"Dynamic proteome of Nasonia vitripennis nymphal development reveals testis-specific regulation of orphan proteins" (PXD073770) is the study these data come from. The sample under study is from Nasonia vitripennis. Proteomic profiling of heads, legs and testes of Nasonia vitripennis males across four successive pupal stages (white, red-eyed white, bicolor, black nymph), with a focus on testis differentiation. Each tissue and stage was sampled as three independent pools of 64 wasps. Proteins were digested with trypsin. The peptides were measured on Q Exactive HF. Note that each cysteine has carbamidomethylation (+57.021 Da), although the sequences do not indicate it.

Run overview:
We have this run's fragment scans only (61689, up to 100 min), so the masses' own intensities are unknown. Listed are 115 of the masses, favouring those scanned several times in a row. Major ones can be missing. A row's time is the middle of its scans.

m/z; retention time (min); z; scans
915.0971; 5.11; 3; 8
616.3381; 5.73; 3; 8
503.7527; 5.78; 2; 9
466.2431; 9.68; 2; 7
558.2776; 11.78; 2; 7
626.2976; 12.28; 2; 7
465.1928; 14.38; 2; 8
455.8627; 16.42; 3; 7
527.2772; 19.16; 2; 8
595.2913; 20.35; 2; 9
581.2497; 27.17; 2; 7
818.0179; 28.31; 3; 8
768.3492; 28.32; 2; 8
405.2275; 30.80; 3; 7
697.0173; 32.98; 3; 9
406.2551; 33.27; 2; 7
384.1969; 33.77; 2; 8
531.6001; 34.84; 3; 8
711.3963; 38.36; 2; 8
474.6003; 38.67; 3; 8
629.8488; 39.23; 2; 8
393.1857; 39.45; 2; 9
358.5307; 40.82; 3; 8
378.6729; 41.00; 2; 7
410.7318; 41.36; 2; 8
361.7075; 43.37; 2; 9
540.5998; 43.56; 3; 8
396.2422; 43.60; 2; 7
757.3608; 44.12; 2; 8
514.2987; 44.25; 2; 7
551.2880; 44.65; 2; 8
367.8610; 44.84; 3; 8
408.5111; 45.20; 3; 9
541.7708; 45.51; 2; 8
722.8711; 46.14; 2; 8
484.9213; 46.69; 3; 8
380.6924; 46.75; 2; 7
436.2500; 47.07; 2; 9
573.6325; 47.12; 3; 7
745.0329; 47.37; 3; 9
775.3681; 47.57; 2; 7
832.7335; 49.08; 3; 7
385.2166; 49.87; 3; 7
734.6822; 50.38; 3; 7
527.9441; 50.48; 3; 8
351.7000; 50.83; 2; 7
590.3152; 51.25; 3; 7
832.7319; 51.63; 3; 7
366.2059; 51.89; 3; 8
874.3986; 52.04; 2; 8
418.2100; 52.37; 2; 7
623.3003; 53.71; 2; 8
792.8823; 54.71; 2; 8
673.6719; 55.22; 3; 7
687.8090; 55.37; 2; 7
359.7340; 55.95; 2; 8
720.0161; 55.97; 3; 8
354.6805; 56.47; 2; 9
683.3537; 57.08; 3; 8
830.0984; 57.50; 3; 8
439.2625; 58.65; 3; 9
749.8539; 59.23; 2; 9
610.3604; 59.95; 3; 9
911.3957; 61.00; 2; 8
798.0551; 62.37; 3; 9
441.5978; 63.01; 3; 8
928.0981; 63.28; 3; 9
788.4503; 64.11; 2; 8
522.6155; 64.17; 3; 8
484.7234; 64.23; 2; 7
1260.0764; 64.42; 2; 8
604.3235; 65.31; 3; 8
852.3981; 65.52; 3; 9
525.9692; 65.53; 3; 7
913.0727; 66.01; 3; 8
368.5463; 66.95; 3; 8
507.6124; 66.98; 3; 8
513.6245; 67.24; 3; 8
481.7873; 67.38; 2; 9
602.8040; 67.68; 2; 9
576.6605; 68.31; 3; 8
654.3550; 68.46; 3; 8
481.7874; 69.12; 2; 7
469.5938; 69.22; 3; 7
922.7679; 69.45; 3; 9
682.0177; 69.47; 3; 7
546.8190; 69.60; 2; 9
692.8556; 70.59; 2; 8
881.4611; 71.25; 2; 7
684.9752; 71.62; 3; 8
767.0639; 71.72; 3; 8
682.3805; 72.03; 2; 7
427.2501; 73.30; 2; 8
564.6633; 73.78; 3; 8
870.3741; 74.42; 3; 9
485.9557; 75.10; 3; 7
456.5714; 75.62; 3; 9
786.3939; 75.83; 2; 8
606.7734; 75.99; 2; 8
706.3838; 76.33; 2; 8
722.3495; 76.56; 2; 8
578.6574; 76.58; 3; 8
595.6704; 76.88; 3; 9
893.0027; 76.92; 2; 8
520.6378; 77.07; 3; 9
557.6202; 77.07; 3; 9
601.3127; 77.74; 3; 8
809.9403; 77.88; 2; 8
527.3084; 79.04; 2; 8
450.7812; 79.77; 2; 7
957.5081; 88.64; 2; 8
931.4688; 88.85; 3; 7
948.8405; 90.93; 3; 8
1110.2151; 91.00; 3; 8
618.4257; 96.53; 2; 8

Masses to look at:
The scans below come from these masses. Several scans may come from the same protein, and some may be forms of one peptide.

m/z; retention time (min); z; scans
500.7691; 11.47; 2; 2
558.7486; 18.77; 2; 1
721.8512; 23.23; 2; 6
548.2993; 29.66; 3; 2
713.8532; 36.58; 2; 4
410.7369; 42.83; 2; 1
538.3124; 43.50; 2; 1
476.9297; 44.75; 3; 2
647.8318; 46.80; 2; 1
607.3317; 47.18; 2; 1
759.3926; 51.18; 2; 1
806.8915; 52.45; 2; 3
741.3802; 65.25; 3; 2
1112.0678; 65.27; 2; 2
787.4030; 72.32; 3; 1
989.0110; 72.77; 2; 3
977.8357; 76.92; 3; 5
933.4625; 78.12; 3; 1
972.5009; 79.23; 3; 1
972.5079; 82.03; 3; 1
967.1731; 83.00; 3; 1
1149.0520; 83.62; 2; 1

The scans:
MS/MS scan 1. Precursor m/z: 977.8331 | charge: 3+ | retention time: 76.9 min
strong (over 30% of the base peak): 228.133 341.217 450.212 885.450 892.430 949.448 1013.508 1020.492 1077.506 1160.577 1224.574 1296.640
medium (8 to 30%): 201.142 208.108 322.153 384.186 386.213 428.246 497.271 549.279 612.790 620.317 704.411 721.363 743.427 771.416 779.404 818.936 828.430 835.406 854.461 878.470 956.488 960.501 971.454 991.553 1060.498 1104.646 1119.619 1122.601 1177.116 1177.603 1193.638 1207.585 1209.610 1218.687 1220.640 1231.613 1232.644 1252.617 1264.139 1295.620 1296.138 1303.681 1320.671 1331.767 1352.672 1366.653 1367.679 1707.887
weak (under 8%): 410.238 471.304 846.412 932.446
Peak identities: y2 at 322.15, y3 at 450.21, y4 at 549.28, y5 at 620.32, y6 at 721.36, y7 at 835.41, y8 at 892.43, y9 at 949.45, y10 at 1020.49, y11 at 1077.51, y12 at 1224.57, y12²⁺ at 612.79, y13 at 1295.62, y14 at 1366.65, y23²⁺ at 1160.58, y25²⁺ at 1252.62, y26²⁺ at 1296.14, y27²⁺ at 1352.67, b2 at 228.13, b3 at 341.22, b4 at 428.25, b11 at 1119.62, b12 at 1218.69, b13 at 1331.77, b16²⁺ at 818.94, b17 at 1707.89, b17²⁺ at 854.46, y3-CH4SO at 386.21, y8-CH4SO at 828.43, y9-CH4SO at 885.45, y10-CH4SO at 956.49, y11-CH4SO at 1013.51, y13-CH4SO at 1231.61, y26-CH4SO²⁺ at 1264.14, y27-CH4SO²⁺ at 1320.67, b4-H2O at 410.24, b5-H2O at 497.27, b26-H2O²⁺ at 1232.64, y26²⁺+i at 1296.64
Putative IDs: {"NLISSPLSAHVVLSM(+15.99)AAFGAGGNTAVQM(+15.99)R": "99%"}

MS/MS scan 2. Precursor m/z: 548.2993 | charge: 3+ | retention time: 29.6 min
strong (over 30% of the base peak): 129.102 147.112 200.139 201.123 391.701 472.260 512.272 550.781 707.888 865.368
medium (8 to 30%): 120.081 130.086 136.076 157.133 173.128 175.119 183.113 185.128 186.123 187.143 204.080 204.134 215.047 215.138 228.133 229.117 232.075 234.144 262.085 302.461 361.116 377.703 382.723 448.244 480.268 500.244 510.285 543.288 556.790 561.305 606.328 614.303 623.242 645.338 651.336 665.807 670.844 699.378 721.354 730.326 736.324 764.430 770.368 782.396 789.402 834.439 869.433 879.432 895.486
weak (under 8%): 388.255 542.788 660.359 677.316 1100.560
Peak identities: y1 at 147.11, y2 at 204.13, y7 at 764.43, y7²⁺ at 382.72, y12²⁺ at 707.89, y12³⁺ at 472.26, b2 at 229.12, b5 at 645.34, b7 at 879.43, b10²⁺ at 614.30, b11²⁺ at 670.84, y1-H2O at 129.10, y1-NH3 at 130.09, y2-H2O at 186.12, y12-NH3²⁺ at 699.38, a2 at 201.12, int PYRPH at 651.34, imm. Y at 136.08
Putative IDs: {"DLPYRPHPHNLVGK": "99%"}
Another precursor seems to contribute: ACELSDMDR/2 at m/z 548.72, with y1 at 175.12, b2 at 232.08, b3 at 361.12, y5 at 623.24, y6 at 736.32, y7 at 865.37

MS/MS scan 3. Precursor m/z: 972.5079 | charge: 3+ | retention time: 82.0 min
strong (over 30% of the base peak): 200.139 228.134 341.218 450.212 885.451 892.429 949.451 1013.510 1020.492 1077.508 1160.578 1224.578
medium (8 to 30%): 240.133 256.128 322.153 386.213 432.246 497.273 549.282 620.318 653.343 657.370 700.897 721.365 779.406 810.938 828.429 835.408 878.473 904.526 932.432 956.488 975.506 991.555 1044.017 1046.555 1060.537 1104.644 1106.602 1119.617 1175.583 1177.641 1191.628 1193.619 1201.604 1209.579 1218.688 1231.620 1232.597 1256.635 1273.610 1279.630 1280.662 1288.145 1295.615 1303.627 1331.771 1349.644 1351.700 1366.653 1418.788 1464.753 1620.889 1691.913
Compared with scan 1, the neutral mass is about 15.98 Da lighter. The peaks in common include scan 1's y7, y8, y9, y10, y11, y12, y13 and y14. Moved by the same mass, divided by the ion's charge: that scan's b16²⁺ to 810.94, b17 to 1691.91, y26²⁺ to 1288.15.
Peak identities: y2 at 322.15, y3 at 450.21, y4 at 549.28, y5 at 620.32, y6 at 721.37, y7 at 835.41, y8 at 892.43, y9 at 949.45, y10 at 1020.49, y11 at 1077.51, y12 at 1224.58, y13 at 1295.62, y14 at 1366.65, y26²⁺ at 1288.15, b2 at 228.13, b3 at 341.22, b11 at 1119.62, b12 at 1218.69, b13 at 1331.77, b14 at 1418.79, b16 at 1620.89, b16²⁺ at 810.94, b17 at 1691.91, y3-CH4SO at 386.21, y6-CH4SO at 657.37, y8-CH4SO at 828.43, y9-CH4SO at 885.45, y9-NH3 at 932.43, y10-CH4SO at 956.49, y11-CH4SO at 1013.51, y12-CH4SO at 1160.58, y13-CH4SO at 1231.62, y21-NH3²⁺ at 1044.02, y26-NH3²⁺ at 1279.63, b5-H2O at 497.27, b14-H2O²⁺ at 700.90, b20-NH3²⁺ at 975.51, a2 at 200.14
Putative IDs: {"NLISSPLSAHVVLSMAAFGAGGNTAVQM(+15.99)R": "90%"}

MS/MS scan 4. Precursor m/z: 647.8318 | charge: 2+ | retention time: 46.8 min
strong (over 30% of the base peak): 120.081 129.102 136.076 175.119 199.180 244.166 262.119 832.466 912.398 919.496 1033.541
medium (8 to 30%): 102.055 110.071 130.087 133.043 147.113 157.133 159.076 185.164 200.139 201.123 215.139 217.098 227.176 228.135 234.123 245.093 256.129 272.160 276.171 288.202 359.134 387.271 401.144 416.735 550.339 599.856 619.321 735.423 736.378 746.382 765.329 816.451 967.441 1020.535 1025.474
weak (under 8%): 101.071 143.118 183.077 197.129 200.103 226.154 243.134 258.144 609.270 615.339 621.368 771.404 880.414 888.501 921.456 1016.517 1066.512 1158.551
Peak identities: y1 at 175.12, y2 at 288.20, y3 at 387.27, y4 at 550.34, y5 at 621.37, y6 at 735.42, y7 at 832.47, y7²⁺ at 416.74, y8 at 919.50, y9 at 1033.54, b2 at 262.12, y9-NH3 at 1016.52, b2-NH3 at 245.09, b3-NH3 at 359.13, a2 at 234.12, imm. F at 120.08, imm. Y at 136.08
Putative IDs: {"FNNSPNAYVLR": "99%"}

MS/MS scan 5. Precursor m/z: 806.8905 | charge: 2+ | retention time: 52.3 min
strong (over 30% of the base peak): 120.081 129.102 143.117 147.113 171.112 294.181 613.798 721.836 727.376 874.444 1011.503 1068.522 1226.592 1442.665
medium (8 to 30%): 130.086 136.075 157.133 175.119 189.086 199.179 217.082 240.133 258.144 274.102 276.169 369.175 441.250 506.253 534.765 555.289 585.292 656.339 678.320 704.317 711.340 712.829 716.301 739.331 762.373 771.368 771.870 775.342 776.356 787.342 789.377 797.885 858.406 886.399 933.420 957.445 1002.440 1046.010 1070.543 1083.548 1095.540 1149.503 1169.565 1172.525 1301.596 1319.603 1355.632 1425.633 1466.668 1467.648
Peak identities: y1 at 147.11, y2 at 294.18, y3 at 441.25, y4 at 555.29, y5 at 656.34, y6 at 727.38, y7 at 874.44, y8 at 1011.50, y8²⁺ at 506.25, y9 at 1068.52, y9²⁺ at 534.77, y10 at 1169.57, y10²⁺ at 585.29, y11 at 1226.59, y11²⁺ at 613.80, y12 at 1355.63, y12²⁺ at 678.32, y13 at 1442.67, y13²⁺ at 721.84, y14²⁺ at 771.37, b2 at 171.11, b3 at 258.14, b8 at 739.33, b9 at 886.40, b10 at 957.45, b12 at 1172.53, b13 at 1319.60, b14 at 1466.67, y1-H2O at 129.10, y1-NH3 at 130.09, y2-H2O at 276.17, y13-NH3 at 1425.63, y13-H2O²⁺ at 712.83, y14-H2O²⁺ at 762.37, b3-H2O at 240.13, b4-H2O at 369.18, b13-H2O at 1301.60, a2 at 143.12, a8 at 711.34, a9 at 858.41, parent-H2O²⁺ at 797.89, int SE-CO at 189.09, int SE at 217.08, int SEG at 274.10, imm. F at 120.08, y14²⁺+i at 771.87
Putative IDs: {"AVSEGTGHFATNFFK": "99%"}

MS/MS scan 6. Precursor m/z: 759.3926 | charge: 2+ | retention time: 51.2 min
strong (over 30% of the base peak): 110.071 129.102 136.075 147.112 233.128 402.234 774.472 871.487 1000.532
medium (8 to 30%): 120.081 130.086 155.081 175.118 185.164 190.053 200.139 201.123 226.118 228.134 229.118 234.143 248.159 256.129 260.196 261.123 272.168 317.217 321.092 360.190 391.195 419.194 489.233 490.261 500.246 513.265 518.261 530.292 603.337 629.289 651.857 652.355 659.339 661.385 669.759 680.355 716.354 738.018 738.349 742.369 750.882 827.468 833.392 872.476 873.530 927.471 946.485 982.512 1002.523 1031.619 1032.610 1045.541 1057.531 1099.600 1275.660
Peak identities: y1 at 147.11, y2 at 234.14, y4 at 402.23, y5 at 530.29, y6 at 659.34, y8 at 871.49, y9 at 1000.53, y10 at 1099.60, y12²⁺ at 680.36, b3 at 256.13, b4 at 419.19, b5 at 518.26, y1-H2O at 129.10, y1-NH3 at 130.09, y5-NH3 at 513.27, y9-H2O at 982.51, b5-H2O at 500.25, b6-H2O at 629.29, b7-H2O at 742.37, a3 at 228.13, a4 at 391.20, parent-NH3²⁺ at 750.88, int GP at 155.08, int VE-CO at 201.12, int QP at 226.12, int VE at 229.12, int PY-CO at 233.13, int PY at 261.12, int PYV at 360.19, int PYVE at 489.23, imm. Y at 136.08
Putative IDs: {"TGPYVEIVEQPASK": "99%"}

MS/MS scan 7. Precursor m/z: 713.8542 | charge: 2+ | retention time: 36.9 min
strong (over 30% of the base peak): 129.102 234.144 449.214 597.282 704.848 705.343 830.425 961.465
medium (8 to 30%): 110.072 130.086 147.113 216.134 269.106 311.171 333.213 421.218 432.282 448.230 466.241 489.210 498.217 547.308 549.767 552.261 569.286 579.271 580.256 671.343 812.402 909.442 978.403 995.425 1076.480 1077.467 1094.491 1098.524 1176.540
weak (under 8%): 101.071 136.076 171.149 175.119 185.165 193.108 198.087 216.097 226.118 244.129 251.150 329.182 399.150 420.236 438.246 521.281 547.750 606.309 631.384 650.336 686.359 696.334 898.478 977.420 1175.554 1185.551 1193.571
Peak identities: y1 at 147.11, y2 at 234.14, y3 at 333.21, y4 at 432.28, y5 at 547.31, y8 at 830.43, y9 at 961.47, y10 at 1098.52, y10²⁺ at 549.77, y11²⁺ at 606.31, b2 at 216.10, b3 at 329.18, b4 at 466.24, b5 at 597.28, b9 at 995.43, b9²⁺ at 498.22, b10 at 1094.49, b10²⁺ at 547.75, b11 at 1193.57, y1-H2O at 129.10, y1-NH3 at 130.09, y2-H2O at 216.13, b2-H2O at 198.09, b3-H2O at 311.17, b4-H2O at 448.23, b4-NH3 at 449.21, b5-H2O at 579.27, b5-NH3 at 580.26, b9-H2O at 977.42, b9-NH3 at 978.40, b9-H2O²⁺ at 489.21, b10-H2O at 1076.48, b10-NH3 at 1077.47, b11-H2O at 1175.55, b11-NH3 at 1176.54, a1 at 101.07, a4 at 438.25, a5 at 569.29, parent-H2O²⁺ at 704.85, parent-NH3²⁺ at 705.34, int LH at 251.15, int HM at 269.11, int PADD at 399.15, imm. H at 110.07
Putative IDs: {"QSLHMPADDVVSK": "99%"}

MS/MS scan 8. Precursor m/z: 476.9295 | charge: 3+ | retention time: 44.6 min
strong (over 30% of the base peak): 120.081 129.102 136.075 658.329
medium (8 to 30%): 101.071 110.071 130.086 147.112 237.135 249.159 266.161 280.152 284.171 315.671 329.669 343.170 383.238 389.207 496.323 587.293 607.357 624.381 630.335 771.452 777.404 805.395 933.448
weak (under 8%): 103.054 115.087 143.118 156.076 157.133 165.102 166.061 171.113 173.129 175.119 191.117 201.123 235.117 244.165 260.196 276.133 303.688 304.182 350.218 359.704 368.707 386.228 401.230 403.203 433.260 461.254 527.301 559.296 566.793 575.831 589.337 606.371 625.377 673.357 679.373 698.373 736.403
Peak identities: y1 at 147.11, y2 at 284.17, y3 at 383.24, y4 at 496.32, y5 at 624.38, y6 at 771.45, y6²⁺ at 386.23, y11²⁺ at 679.37, b3 at 343.17, b5 at 587.29, b6 at 658.33, b6²⁺ at 329.67, b7 at 805.40, b7²⁺ at 403.20, b8 at 933.45, y1-H2O at 129.10, y1-NH3 at 130.09, y2-H2O at 266.16, y5-NH3 at 607.36, y5-NH3²⁺ at 304.18, a5 at 559.30, a6 at 630.34, a7 at 777.40, int VH at 237.14, int FQ at 276.13, int IVH at 350.22, int RPF at 401.23, imm. Q at 101.07, imm. H at 110.07, imm. F at 120.08
Putative IDs: {"ADRPFAFQIVHK": "99%"}

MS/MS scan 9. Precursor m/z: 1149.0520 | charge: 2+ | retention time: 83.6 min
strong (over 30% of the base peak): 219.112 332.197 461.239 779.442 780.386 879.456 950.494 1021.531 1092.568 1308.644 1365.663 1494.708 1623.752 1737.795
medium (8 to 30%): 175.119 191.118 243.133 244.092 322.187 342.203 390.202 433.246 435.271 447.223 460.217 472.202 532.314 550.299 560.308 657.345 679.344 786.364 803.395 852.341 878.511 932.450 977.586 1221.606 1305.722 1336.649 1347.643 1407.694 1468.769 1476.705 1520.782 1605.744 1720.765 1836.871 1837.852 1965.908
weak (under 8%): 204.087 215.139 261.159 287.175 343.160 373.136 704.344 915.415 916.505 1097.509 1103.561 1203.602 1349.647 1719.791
Peak identities: y1 at 175.12, y2 at 322.19, y3 at 435.27, y4 at 550.30, y5 at 679.34, y6 at 780.39, y7 at 879.46, y8 at 950.49, y9 at 1021.53, y10 at 1092.57, y11 at 1221.61, y12 at 1308.64, y13 at 1365.66, y14 at 1494.71, y15 at 1623.75, y16 at 1737.80, y17 at 1836.87, y18 at 1965.91, b2 at 219.11, b3 at 332.20, b4 at 461.24, b5 at 560.31, b7 at 803.40, y11-H2O at 1203.60, y13-H2O at 1347.64, y14-H2O at 1476.71, y15-H2O at 1605.74, y16-H2O at 1719.79, y16-NH3 at 1720.77, b7-NH3 at 786.36, b8-NH3 at 915.42, a2 at 191.12, a4 at 433.25, a5 at 532.31, int IE-CO at 215.14, int IE at 243.13, int NE at 244.09, int FI at 261.16, int IEV at 342.20, int EVN at 343.16, int NEE at 373.14, int FIE at 390.20, int EVNE at 472.20
Putative IDs: {"AFIEVNEEGSEAAAVTEDIFR": "99%"}

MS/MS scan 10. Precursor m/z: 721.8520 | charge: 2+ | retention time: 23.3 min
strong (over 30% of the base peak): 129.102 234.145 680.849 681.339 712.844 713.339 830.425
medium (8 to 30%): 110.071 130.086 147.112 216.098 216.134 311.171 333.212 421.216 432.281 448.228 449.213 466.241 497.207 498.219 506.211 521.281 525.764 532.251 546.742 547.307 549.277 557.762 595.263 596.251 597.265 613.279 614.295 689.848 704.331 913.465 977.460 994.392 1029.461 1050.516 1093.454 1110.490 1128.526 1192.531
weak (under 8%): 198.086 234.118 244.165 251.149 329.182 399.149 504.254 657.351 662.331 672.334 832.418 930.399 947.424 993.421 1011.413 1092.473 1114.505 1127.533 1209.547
Relative to scan 7, the neutral mass is about 16.00 Da heavier. The peaks in common include that scan's b3, b4, y1, y2, y3, y4, y5 and y8. Moved by the same mass, divided by the ion's charge: scan 7's b5 to 613.28, b9 to 1011.41, b9²⁺ to 506.21, b10 to 1110.49, b11 to 1209.55.
Peak identities: y1 at 147.11, y2 at 234.15, y3 at 333.21, y4 at 432.28, y5 at 547.31, y6 at 662.33, y8 at 830.43, y9 at 977.46, y10 at 1114.51, y10²⁺ at 557.76, y11²⁺ at 614.30, b2 at 216.10, b3 at 329.18, b4 at 466.24, b5 at 613.28, b9 at 1011.41, b9²⁺ at 506.21, b10 at 1110.49, b11 at 1209.55, y1-H2O at 129.10, y1-NH3 at 130.09, y2-H2O at 216.13, y9-CH4SO at 913.47, y10-CH4SO at 1050.52, y10-CH4SO²⁺ at 525.76, b2-H2O at 198.09, b3-H2O at 311.17, b4-H2O at 448.23, b4-NH3 at 449.21, b5-CH4SO at 549.28, b5-H2O at 595.26, b5-NH3 at 596.25, b9-CH4SO at 947.42, b9-H2O at 993.42, b9-NH3 at 994.39, b9-H2O²⁺ at 497.21, b10-H2O at 1092.47, b10-NH3 at 1093.45, b10-H2O²⁺ at 546.74, b11-NH3 at 1192.53, parent-CH4SO²⁺ at 689.85, parent-H2O²⁺ at 712.84, parent-NH3²⁺ at 713.34, int LH at 251.15, int PADD at 399.15, int PADDV at 498.22, imm. H at 110.07
Putative IDs: {"QSLHM(+15.99)PADDVVSK": "99%"}

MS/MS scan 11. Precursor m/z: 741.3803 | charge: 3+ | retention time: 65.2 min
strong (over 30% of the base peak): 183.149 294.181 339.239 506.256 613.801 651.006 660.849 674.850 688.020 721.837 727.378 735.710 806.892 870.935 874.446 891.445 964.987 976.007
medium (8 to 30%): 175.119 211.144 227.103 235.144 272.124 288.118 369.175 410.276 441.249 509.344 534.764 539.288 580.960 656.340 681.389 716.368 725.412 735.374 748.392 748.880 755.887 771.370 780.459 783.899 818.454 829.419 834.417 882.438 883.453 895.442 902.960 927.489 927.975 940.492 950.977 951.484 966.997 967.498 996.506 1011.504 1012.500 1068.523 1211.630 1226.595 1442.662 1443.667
Compared with scan 5, this peptide measures about 609.35 Da heavier. Recurring here: that scan's y8²⁺, y9, y9²⁺, y11, y11²⁺, y13, y13²⁺ and y14²⁺. Moved by the same mass: scan 5's b2 to 780.46 (b8 here).
Peak identities: y2 at 294.18, y3 at 441.25, y5 at 656.34, y6 at 727.38, y7 at 874.45, y8 at 1011.50, y8²⁺ at 506.26, y9 at 1068.52, y9²⁺ at 534.76, y11 at 1226.60, y11²⁺ at 613.80, y13 at 1442.66, y13²⁺ at 721.84, y14²⁺ at 771.37, y15²⁺ at 806.89, y16²⁺ at 870.94, y17²⁺ at 927.49, y18²⁺ at 976.01, y18³⁺ at 651.01, b3 at 272.12, b4 at 369.18, b7 at 681.39, b8 at 780.46, b13 at 1211.63, b14²⁺ at 674.85, b15²⁺ at 748.39, b16²⁺ at 783.90, b17²⁺ at 834.42, b18²⁺ at 891.45, b19²⁺ at 964.99, y18-H2O²⁺ at 967.00, y18-NH3²⁺ at 967.50, b18-H2O²⁺ at 882.44, parent-H2O³⁺ at 735.37, parent-NH3³⁺ at 735.71, int PL-CO at 183.15, int PL at 211.14, int EP at 227.10, int EGT at 288.12, int PLK at 339.24, int PLKA at 410.28, int PLKAV at 509.34, y8+i at 1012.50, y13+i at 1443.67
Putative IDs: {"AAEPLKAVSEGTGHFATNFFK": "99%"}

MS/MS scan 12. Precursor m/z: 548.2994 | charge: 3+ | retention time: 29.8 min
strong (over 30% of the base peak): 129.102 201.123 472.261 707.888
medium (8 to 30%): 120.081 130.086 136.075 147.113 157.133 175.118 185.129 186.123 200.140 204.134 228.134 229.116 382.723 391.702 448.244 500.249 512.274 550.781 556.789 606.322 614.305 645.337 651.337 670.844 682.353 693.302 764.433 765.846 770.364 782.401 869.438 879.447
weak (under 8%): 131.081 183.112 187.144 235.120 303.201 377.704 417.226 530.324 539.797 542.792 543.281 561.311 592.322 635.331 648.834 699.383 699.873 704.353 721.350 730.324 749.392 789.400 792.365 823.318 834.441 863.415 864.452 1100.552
Same precursor as scan 2 and at about the same time. Shared peaks include scan 2's b10²⁺, b11²⁺, y1, y2, y7, y7²⁺, y12²⁺ and y12³⁺.
Peak identities: y1 at 147.11, y2 at 204.13, y3 at 303.20, y5 at 530.32, y7 at 764.43, y7²⁺ at 382.72, y12²⁺ at 707.89, y12³⁺ at 472.26, b2 at 229.12, b5 at 645.34, b7 at 879.45, b10²⁺ at 614.31, b11²⁺ at 670.84, y1-H2O at 129.10, y1-NH3 at 130.09, y2-H2O at 186.12, y12-NH3²⁺ at 699.38, a2 at 201.12, int PYR at 417.23, int PHNLV at 561.31, int PYRPH at 651.34, imm. Y at 136.08
Putative IDs: {"DLPYRPHPHNLVGK": "99%"}

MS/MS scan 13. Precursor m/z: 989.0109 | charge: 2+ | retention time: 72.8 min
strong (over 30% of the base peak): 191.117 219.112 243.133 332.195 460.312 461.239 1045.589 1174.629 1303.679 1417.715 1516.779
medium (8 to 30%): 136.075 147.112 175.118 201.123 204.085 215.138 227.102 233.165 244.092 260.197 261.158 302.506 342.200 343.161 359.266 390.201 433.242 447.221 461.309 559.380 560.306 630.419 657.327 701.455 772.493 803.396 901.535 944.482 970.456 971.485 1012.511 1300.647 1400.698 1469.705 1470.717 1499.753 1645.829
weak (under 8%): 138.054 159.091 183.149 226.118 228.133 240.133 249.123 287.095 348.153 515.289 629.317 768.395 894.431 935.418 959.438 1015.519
Peak identities: y1 at 147.11, y2 at 260.20, y3 at 359.27, y4 at 460.31, y5 at 559.38, y6 at 630.42, y7 at 701.46, y8 at 772.49, y9 at 901.54, y11 at 1045.59, y12 at 1174.63, y13 at 1303.68, y14 at 1417.72, y15 at 1516.78, y16 at 1645.83, b2 at 219.11, b3 at 332.20, b4 at 461.24, b5 at 560.31, b7 at 803.40, y14-NH3 at 1400.70, y15-NH3 at 1499.75, y18-H2O²⁺ at 944.48, b6-NH3 at 657.33, a2 at 191.12, a4 at 433.24, int VT at 201.12, int IE-CO at 215.14, int FI-CO at 233.17, int IE at 243.13, int NE at 244.09, int FI at 261.16, int IEV at 342.20, int EVN at 343.16, int FIE at 390.20
Putative IDs: {"AFIEVNEEGSEAAAVTVIK": "99%"}

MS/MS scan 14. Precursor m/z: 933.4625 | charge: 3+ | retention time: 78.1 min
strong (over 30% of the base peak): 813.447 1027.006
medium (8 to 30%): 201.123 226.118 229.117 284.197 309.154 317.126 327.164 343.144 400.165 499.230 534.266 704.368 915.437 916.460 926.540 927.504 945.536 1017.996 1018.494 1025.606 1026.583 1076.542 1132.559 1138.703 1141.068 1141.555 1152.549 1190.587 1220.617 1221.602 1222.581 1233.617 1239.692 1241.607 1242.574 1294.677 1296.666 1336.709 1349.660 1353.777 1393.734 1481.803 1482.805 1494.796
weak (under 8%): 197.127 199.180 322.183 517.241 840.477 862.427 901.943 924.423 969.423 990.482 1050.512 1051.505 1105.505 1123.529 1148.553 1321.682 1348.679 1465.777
Peak identities: y4 at 534.27, y6 at 704.37, y8 at 945.54, y11 at 1294.68, y12 at 1393.73, y13 at 1494.80, y18²⁺ at 1027.01, y19²⁺ at 1076.54, y20²⁺ at 1141.07, y21²⁺ at 1190.59, b3 at 317.13, b5 at 517.24, b21²⁺ at 1132.56, y18-H2O²⁺ at 1018.00, y18-NH3²⁺ at 1018.49, b4-H2O at 400.17, b5-H2O at 499.23, b21-H2O²⁺ at 1123.53, int LGI at 284.20
Putative IDs: {"GVCTVEVPSENMTVSFDKLGIQCVK at M+1": "90%"}

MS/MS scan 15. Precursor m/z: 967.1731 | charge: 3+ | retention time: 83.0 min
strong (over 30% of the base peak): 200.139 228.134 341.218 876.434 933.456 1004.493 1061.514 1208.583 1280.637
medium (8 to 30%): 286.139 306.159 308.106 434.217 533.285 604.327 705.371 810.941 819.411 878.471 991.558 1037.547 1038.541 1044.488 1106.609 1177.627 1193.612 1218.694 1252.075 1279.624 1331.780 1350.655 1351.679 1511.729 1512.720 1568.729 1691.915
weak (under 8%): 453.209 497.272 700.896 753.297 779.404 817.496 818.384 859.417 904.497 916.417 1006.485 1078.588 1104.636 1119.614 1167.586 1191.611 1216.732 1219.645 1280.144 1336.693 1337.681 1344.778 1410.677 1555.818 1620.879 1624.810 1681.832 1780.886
Compared with scan 3, the neutral mass is about 16.00 Da lighter. Shared peaks include scan 3's b2, b3, b11, b12, b16, b16²⁺ and b17. Shifted by that mass: that scan's y3 to 434.22, y4 to 533.29, y5 to 604.33, y6 to 705.37, y7 to 819.41.
Peak identities: y2 at 306.16, y3 at 434.22, y4 at 533.29, y5 at 604.33, y6 at 705.37, y7 at 819.41, y8 at 876.43, y9 at 933.46, y10 at 1004.49, y11 at 1061.51, y12 at 1208.58, y13 at 1279.62, y14 at 1350.66, y16 at 1568.73, y18 at 1780.89, y26²⁺ at 1280.14, y27²⁺ at 1336.69, b2 at 228.13, b3 at 341.22, b11 at 1119.61, b12 at 1218.69, b16 at 1620.88, b16²⁺ at 810.94, b17 at 1691.92, y8-NH3 at 859.42, y11-NH3 at 1044.49, b5-H2O at 497.27, b14-H2O²⁺ at 700.90, a2 at 200.14
Putative IDs: {"NLISSPLSAHVVLSMAAFGAGGNTAVQMR": "99%"}

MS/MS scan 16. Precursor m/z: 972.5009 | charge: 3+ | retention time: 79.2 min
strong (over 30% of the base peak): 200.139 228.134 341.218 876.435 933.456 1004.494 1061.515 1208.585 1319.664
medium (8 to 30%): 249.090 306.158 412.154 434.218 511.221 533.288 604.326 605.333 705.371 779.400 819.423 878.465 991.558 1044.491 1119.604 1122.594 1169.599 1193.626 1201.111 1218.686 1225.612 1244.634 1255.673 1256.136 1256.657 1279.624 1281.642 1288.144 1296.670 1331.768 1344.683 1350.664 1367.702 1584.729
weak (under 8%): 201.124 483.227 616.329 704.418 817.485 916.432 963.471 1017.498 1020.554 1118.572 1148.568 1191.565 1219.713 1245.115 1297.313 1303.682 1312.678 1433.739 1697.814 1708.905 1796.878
Same precursor as scan 3, but 3 min earlier. A modification may sit on another residue here, which would move the fragments between the two sites. Shared peaks include scan 3's b2, b3, b12, b13 and y26²⁺.
Peak identities: y2 at 306.16, y3 at 434.22, y4 at 533.29, y5 at 604.33, y6 at 705.37, y7 at 819.42, y8 at 876.44, y9 at 933.46, y10 at 1004.49, y11 at 1061.52, y12 at 1208.59, y13 at 1279.62, y14 at 1350.66, y16 at 1584.73, y17 at 1697.81, y18 at 1796.88, y24²⁺ at 1201.11, y25²⁺ at 1244.63, y26²⁺ at 1288.14, y27²⁺ at 1344.68, b2 at 228.13, b3 at 341.22, b10 at 1020.55, b12 at 1218.69, b13 at 1331.77, y9-NH3 at 916.43, y11-NH3 at 1044.49, y12-NH3 at 1191.57, y26-CH4SO²⁺ at 1256.14, y27-CH4SO²⁺ at 1312.68, b27-H2O²⁺ at 1296.67, a2 at 200.14, int IS at 201.12
Putative IDs: {"NLISSPLSAHVVLSM(+15.99)AAFGAGGNTAVQMR": "99%"}

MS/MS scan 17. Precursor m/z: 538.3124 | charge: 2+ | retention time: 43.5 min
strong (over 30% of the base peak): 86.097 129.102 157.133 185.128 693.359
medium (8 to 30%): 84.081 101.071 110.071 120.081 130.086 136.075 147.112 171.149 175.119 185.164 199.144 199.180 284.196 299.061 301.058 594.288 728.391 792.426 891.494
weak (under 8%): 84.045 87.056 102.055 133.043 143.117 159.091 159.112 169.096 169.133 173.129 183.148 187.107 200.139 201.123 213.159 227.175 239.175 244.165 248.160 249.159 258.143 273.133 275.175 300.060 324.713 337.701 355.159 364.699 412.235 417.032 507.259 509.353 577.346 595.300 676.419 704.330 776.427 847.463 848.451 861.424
Peak identities: y1 at 147.11, y2 at 248.16, y4 at 507.26, y5 at 594.29, y6 at 693.36, y7 at 792.43, y8 at 891.49, b2 at 185.13, b3 at 284.20, y1-H2O at 129.10, y1-NH3 at 130.09, a2 at 157.13, int VS-CO at 159.11, int VS-H2O at 169.10, int VV-CO at 171.15, int VT-CO at 173.13, int IV-CO at 185.16, int VS at 187.11, int VV at 199.14, int VT at 201.12, int IV at 213.16, imm. K-NH3 at 84.08, imm. L/I at 86.10, imm. C(cam) at 133.04
Putative IDs: {"AIVVVSCVTK": "99%"}

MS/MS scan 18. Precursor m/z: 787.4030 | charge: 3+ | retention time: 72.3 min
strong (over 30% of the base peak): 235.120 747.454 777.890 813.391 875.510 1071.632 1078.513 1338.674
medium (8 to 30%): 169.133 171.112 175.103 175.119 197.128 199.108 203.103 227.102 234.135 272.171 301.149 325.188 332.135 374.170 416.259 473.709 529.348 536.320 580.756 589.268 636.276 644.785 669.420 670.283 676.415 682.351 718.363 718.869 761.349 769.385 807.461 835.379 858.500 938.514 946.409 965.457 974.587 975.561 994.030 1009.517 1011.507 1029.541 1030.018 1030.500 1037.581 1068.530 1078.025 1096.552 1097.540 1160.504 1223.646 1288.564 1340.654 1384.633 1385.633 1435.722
Peak identities: y1 at 175.12, y3 at 416.26, y4 at 529.35, y5 at 676.42, y6 at 747.45, y7 at 875.51, y8 at 974.59, y9 at 1071.63, y9²⁺ at 536.32, b2 at 199.11, b8 at 946.41, b8²⁺ at 473.71, b10 at 1160.50, b10²⁺ at 580.76, b11 at 1288.56, b11²⁺ at 644.79, b11-NH3²⁺ at 636.28, a2 at 171.11, int QPV at 325.19
Putative IDs: {"TPSYMTHQVDQPVQAFIQLR at M+1": "99%"}

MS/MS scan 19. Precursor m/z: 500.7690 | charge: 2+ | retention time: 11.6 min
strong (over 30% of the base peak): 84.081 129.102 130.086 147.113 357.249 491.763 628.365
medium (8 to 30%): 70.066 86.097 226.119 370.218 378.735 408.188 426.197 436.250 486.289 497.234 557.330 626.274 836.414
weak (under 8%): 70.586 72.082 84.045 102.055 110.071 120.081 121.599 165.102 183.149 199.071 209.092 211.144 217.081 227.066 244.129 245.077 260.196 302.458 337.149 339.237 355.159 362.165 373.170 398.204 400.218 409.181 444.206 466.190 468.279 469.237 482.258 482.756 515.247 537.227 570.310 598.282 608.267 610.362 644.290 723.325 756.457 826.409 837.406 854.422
Peak identities: y1 at 147.11, y2 at 260.20, y3 at 357.25, y4 at 486.29, y5 at 557.33, y6 at 628.37, y7 at 756.46, y7²⁺ at 378.74, y8²⁺ at 436.25, b2 at 245.08, b3 at 373.17, b4 at 444.21, b5 at 515.25, b6 at 644.29, b8 at 854.42, y1-H2O at 129.10, y1-NH3 at 130.09, y3-H2O at 339.24, y4-H2O at 468.28, y6-H2O at 610.36, y7-NH3²⁺ at 370.22, b2-H2O at 227.07, b3-H2O at 355.16, b4-H2O at 426.20, b5-H2O at 497.23, b6-H2O at 626.27, b7-H2O at 723.33, b7-H2O²⁺ at 362.17, b8-H2O at 836.41, b8-NH3 at 837.41, a1 at 102.06, a2 at 217.08, parent-H2O²⁺ at 491.76, int PL-CO at 183.15, int PL at 211.14, int DK at 244.13, int KAAE at 400.22, imm. P at 70.07, imm. E-H2O at 84.05, imm. K-NH3 at 84.08, imm. L/I at 86.10
Putative IDs: {"EDKAAEPLK": "99%"}

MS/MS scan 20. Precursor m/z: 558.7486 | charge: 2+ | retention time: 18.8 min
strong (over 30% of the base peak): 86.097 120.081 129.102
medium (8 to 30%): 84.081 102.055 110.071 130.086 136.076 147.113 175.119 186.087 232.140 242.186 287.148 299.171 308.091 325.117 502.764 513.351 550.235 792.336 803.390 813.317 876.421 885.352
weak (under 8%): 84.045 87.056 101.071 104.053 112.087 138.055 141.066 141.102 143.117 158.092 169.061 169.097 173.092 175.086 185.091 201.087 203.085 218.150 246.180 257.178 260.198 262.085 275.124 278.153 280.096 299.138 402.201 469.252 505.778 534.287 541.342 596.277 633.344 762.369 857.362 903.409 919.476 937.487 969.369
Peak identities: y1 at 175.12, y2 at 232.14, y6 at 813.32, b4 at 596.28, b6 at 885.35, y1-NH3 at 158.09, b2-NH3 at 287.15, a6 at 857.36, parent-NH3²⁺ at 550.24, imm. E-H2O at 84.05, imm. E at 102.06, imm. R-NH3 at 112.09, imm. F at 120.08, imm. Y at 136.08
Putative IDs: {"FRYECEGR": "98%"}

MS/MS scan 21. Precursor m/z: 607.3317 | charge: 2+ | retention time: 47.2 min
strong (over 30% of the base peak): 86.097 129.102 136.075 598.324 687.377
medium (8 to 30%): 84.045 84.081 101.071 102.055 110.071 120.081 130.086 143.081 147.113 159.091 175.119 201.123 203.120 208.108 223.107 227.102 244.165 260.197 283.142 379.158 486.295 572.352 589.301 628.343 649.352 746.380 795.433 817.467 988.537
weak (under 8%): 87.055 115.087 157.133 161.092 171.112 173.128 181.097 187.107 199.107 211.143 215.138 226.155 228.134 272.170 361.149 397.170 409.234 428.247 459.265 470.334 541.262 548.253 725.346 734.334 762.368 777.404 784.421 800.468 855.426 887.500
Peak identities: y1 at 175.12, y4 at 459.27, y5 at 572.35, y6 at 687.38, y7 at 800.47, y8 at 887.50, y9 at 988.54, b2-H2O at 208.11, b4-NH3 at 397.17, a1 at 101.07, parent-H2O²⁺ at 598.32, imm. Q-NH3 at 84.05, imm. L/I at 86.10, imm. N at 87.06
Putative IDs: {"QPTSIDLNAVR": "99%"}

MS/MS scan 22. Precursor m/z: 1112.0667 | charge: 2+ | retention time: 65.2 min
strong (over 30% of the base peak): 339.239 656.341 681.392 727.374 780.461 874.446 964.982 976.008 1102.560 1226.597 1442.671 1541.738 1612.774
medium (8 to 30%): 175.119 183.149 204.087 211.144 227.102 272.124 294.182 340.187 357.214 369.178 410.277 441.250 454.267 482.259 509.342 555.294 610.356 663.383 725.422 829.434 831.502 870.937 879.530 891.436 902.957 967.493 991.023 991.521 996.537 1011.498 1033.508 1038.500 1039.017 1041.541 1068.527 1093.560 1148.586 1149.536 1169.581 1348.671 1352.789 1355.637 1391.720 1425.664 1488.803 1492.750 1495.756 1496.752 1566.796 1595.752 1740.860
Peak identities: y2 at 294.18, y3 at 441.25, y4 at 555.29, y5 at 656.34, y6 at 727.37, y7 at 874.45, y8 at 1011.50, y9 at 1068.53, y10 at 1169.58, y11 at 1226.60, y12 at 1355.64, y13 at 1442.67, y14 at 1541.74, y15 at 1612.77, y16 at 1740.86, y16²⁺ at 870.94, y18²⁺ at 976.01, b3 at 272.12, b4 at 369.18, b5 at 482.26, b6 at 610.36, b7 at 681.39, b8 at 780.46, b10 at 996.54, b15 at 1495.76, b16 at 1566.80, b18²⁺ at 891.44, b19²⁺ at 964.98, y15-NH3 at 1595.75, y18-NH3²⁺ at 967.49, b7-H2O at 663.38, a5 at 454.27, parent-H2O²⁺ at 1102.56, int PL-CO at 183.15, int PL at 211.14, int EP at 227.10, int PLK at 339.24, int EPL at 340.19, int PLKA at 410.28, int PLKAV at 509.34, b15+i at 1496.75
Putative IDs: {"AAEPLKAVSEGTGHFATNFFK at M+1": "99%"}

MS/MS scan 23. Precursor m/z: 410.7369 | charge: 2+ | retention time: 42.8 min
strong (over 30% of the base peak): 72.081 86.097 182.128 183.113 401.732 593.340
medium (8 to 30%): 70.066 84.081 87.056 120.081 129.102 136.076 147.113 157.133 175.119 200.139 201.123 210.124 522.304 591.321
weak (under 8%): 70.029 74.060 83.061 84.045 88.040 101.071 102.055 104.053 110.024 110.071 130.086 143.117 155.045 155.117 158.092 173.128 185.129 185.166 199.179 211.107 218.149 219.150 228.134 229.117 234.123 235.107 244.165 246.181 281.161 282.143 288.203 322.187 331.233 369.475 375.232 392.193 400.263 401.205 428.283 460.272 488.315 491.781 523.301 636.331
Peak identities: y1 at 175.12, y2 at 322.19, y4 at 522.30, y5 at 593.34, b2 at 228.13, y1-NH3 at 158.09, y3-NH3 at 392.19, b2-H2O at 210.12, b2-NH3 at 211.11, b3-H2O at 281.16, b3-NH3 at 282.14, a1 at 101.07, a2 at 200.14, parent-H2O²⁺ at 401.73, int AI-CO at 157.13, int IS-CO at 173.13, int IS-H2O at 183.11, int AI at 185.13, int IS at 201.12, int SF at 235.11, imm. V at 72.08, imm. Q-NH3 at 84.05, imm. L/I at 86.10, imm. F at 120.08
Putative IDs: {"QVAISFR": "90%"}

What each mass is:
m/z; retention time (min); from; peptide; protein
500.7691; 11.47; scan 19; EDKAAEPLK; Serpin domain-containing protein (A0A7M7H1M7)
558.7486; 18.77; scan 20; FRYECEGR; RHD domain-containing protein (A0A7M7QDN9)
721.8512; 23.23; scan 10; QSLHM(+15.99)PADDVVSK; Serpin domain-containing protein (A0A7M7H1M7)
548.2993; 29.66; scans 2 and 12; DLPYRPHPHNLVGK; RHD domain-containing protein (A0A7M7QDN9)
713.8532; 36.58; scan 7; QSLHMPADDVVSK; Serpin domain-containing protein (A0A7M7H1M7)
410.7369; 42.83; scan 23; QVAISFR; RHD domain-containing protein (A0A7M7QDN9)
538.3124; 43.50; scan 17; AIVVVSCVTK; RHD domain-containing protein (A0A7M7QDN9)
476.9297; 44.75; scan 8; ADRPFAFQIVHK; a variant or close relative of Serpin domain-containing protein (A0A7M7H1M7)
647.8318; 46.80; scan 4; FNNSPNAYVLR; RHD domain-containing protein (A0A7M7QDN9)
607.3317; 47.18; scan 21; QPTSIDLNAVR; RHD domain-containing protein (A0A7M7QDN9)
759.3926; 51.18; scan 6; TGPYVEIVEQPASK; RHD domain-containing protein (A0A7M7QDN9)
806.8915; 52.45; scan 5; AVSEGTGHFATNFFK; Serpin domain-containing protein (A0A7M7H1M7)
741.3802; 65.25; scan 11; AAEPLKAVSEGTGHFATNFFK; Serpin domain-containing protein (A0A7M7H1M7)
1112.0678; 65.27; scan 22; AAEPLKAVSEGTGHFATNFFK at M+1; Serpin domain-containing protein (A0A7M7H1M7)
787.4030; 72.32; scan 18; TPSYMTHQVDQPVQAFIQLR at M+1; RHD domain-containing protein (A0A7M7QDN9)
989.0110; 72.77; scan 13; AFIEVNEEGSEAAAVTVIK; a variant or close relative of Serpin domain-containing protein (A0A7M7H1M7)
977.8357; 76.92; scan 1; NLISSPLSAHVVLSM(+15.99)AAFGAGGNTAVQM(+15.99)R; Serpin domain-containing protein (A0A7M7H1M7)
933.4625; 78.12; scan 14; GVCTVEVPSENMTVSFDKLGIQCVK at M+1; RHD domain-containing protein (A0A7M7QDN9)
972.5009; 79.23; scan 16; NLISSPLSAHVVLSM(+15.99)AAFGAGGNTAVQMR; Serpin domain-containing protein (A0A7M7H1M7)
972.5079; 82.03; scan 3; NLISSPLSAHVVLSMAAFGAGGNTAVQM(+15.99)R; Serpin domain-containing protein (A0A7M7H1M7)
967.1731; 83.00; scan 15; NLISSPLSAHVVLSMAAFGAGGNTAVQMR; Serpin domain-containing protein (A0A7M7H1M7)
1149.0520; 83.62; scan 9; AFIEVNEEGSEAAAVTEDIFR; a variant or close relative of Serpin domain-containing protein (A0A7M7H1M7)

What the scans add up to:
- Scans 1, 3, 5, 7, 8, 9, 10, 11, 13, 15, 16, 19 and 22: 8 peptides of Serpin domain-containing protein (A0A7M7H1M7) or of its close relatives.
- Scans 2, 4, 6, 12, 14, 17, 18, 20, 21 and 23: 9 peptides of RHD domain-containing protein (A0A7M7QDN9). These scans cover residues 53-66, 70-77, 106-129, 135-159, 187-197, 291-317 and 350-360 of its 581 residues.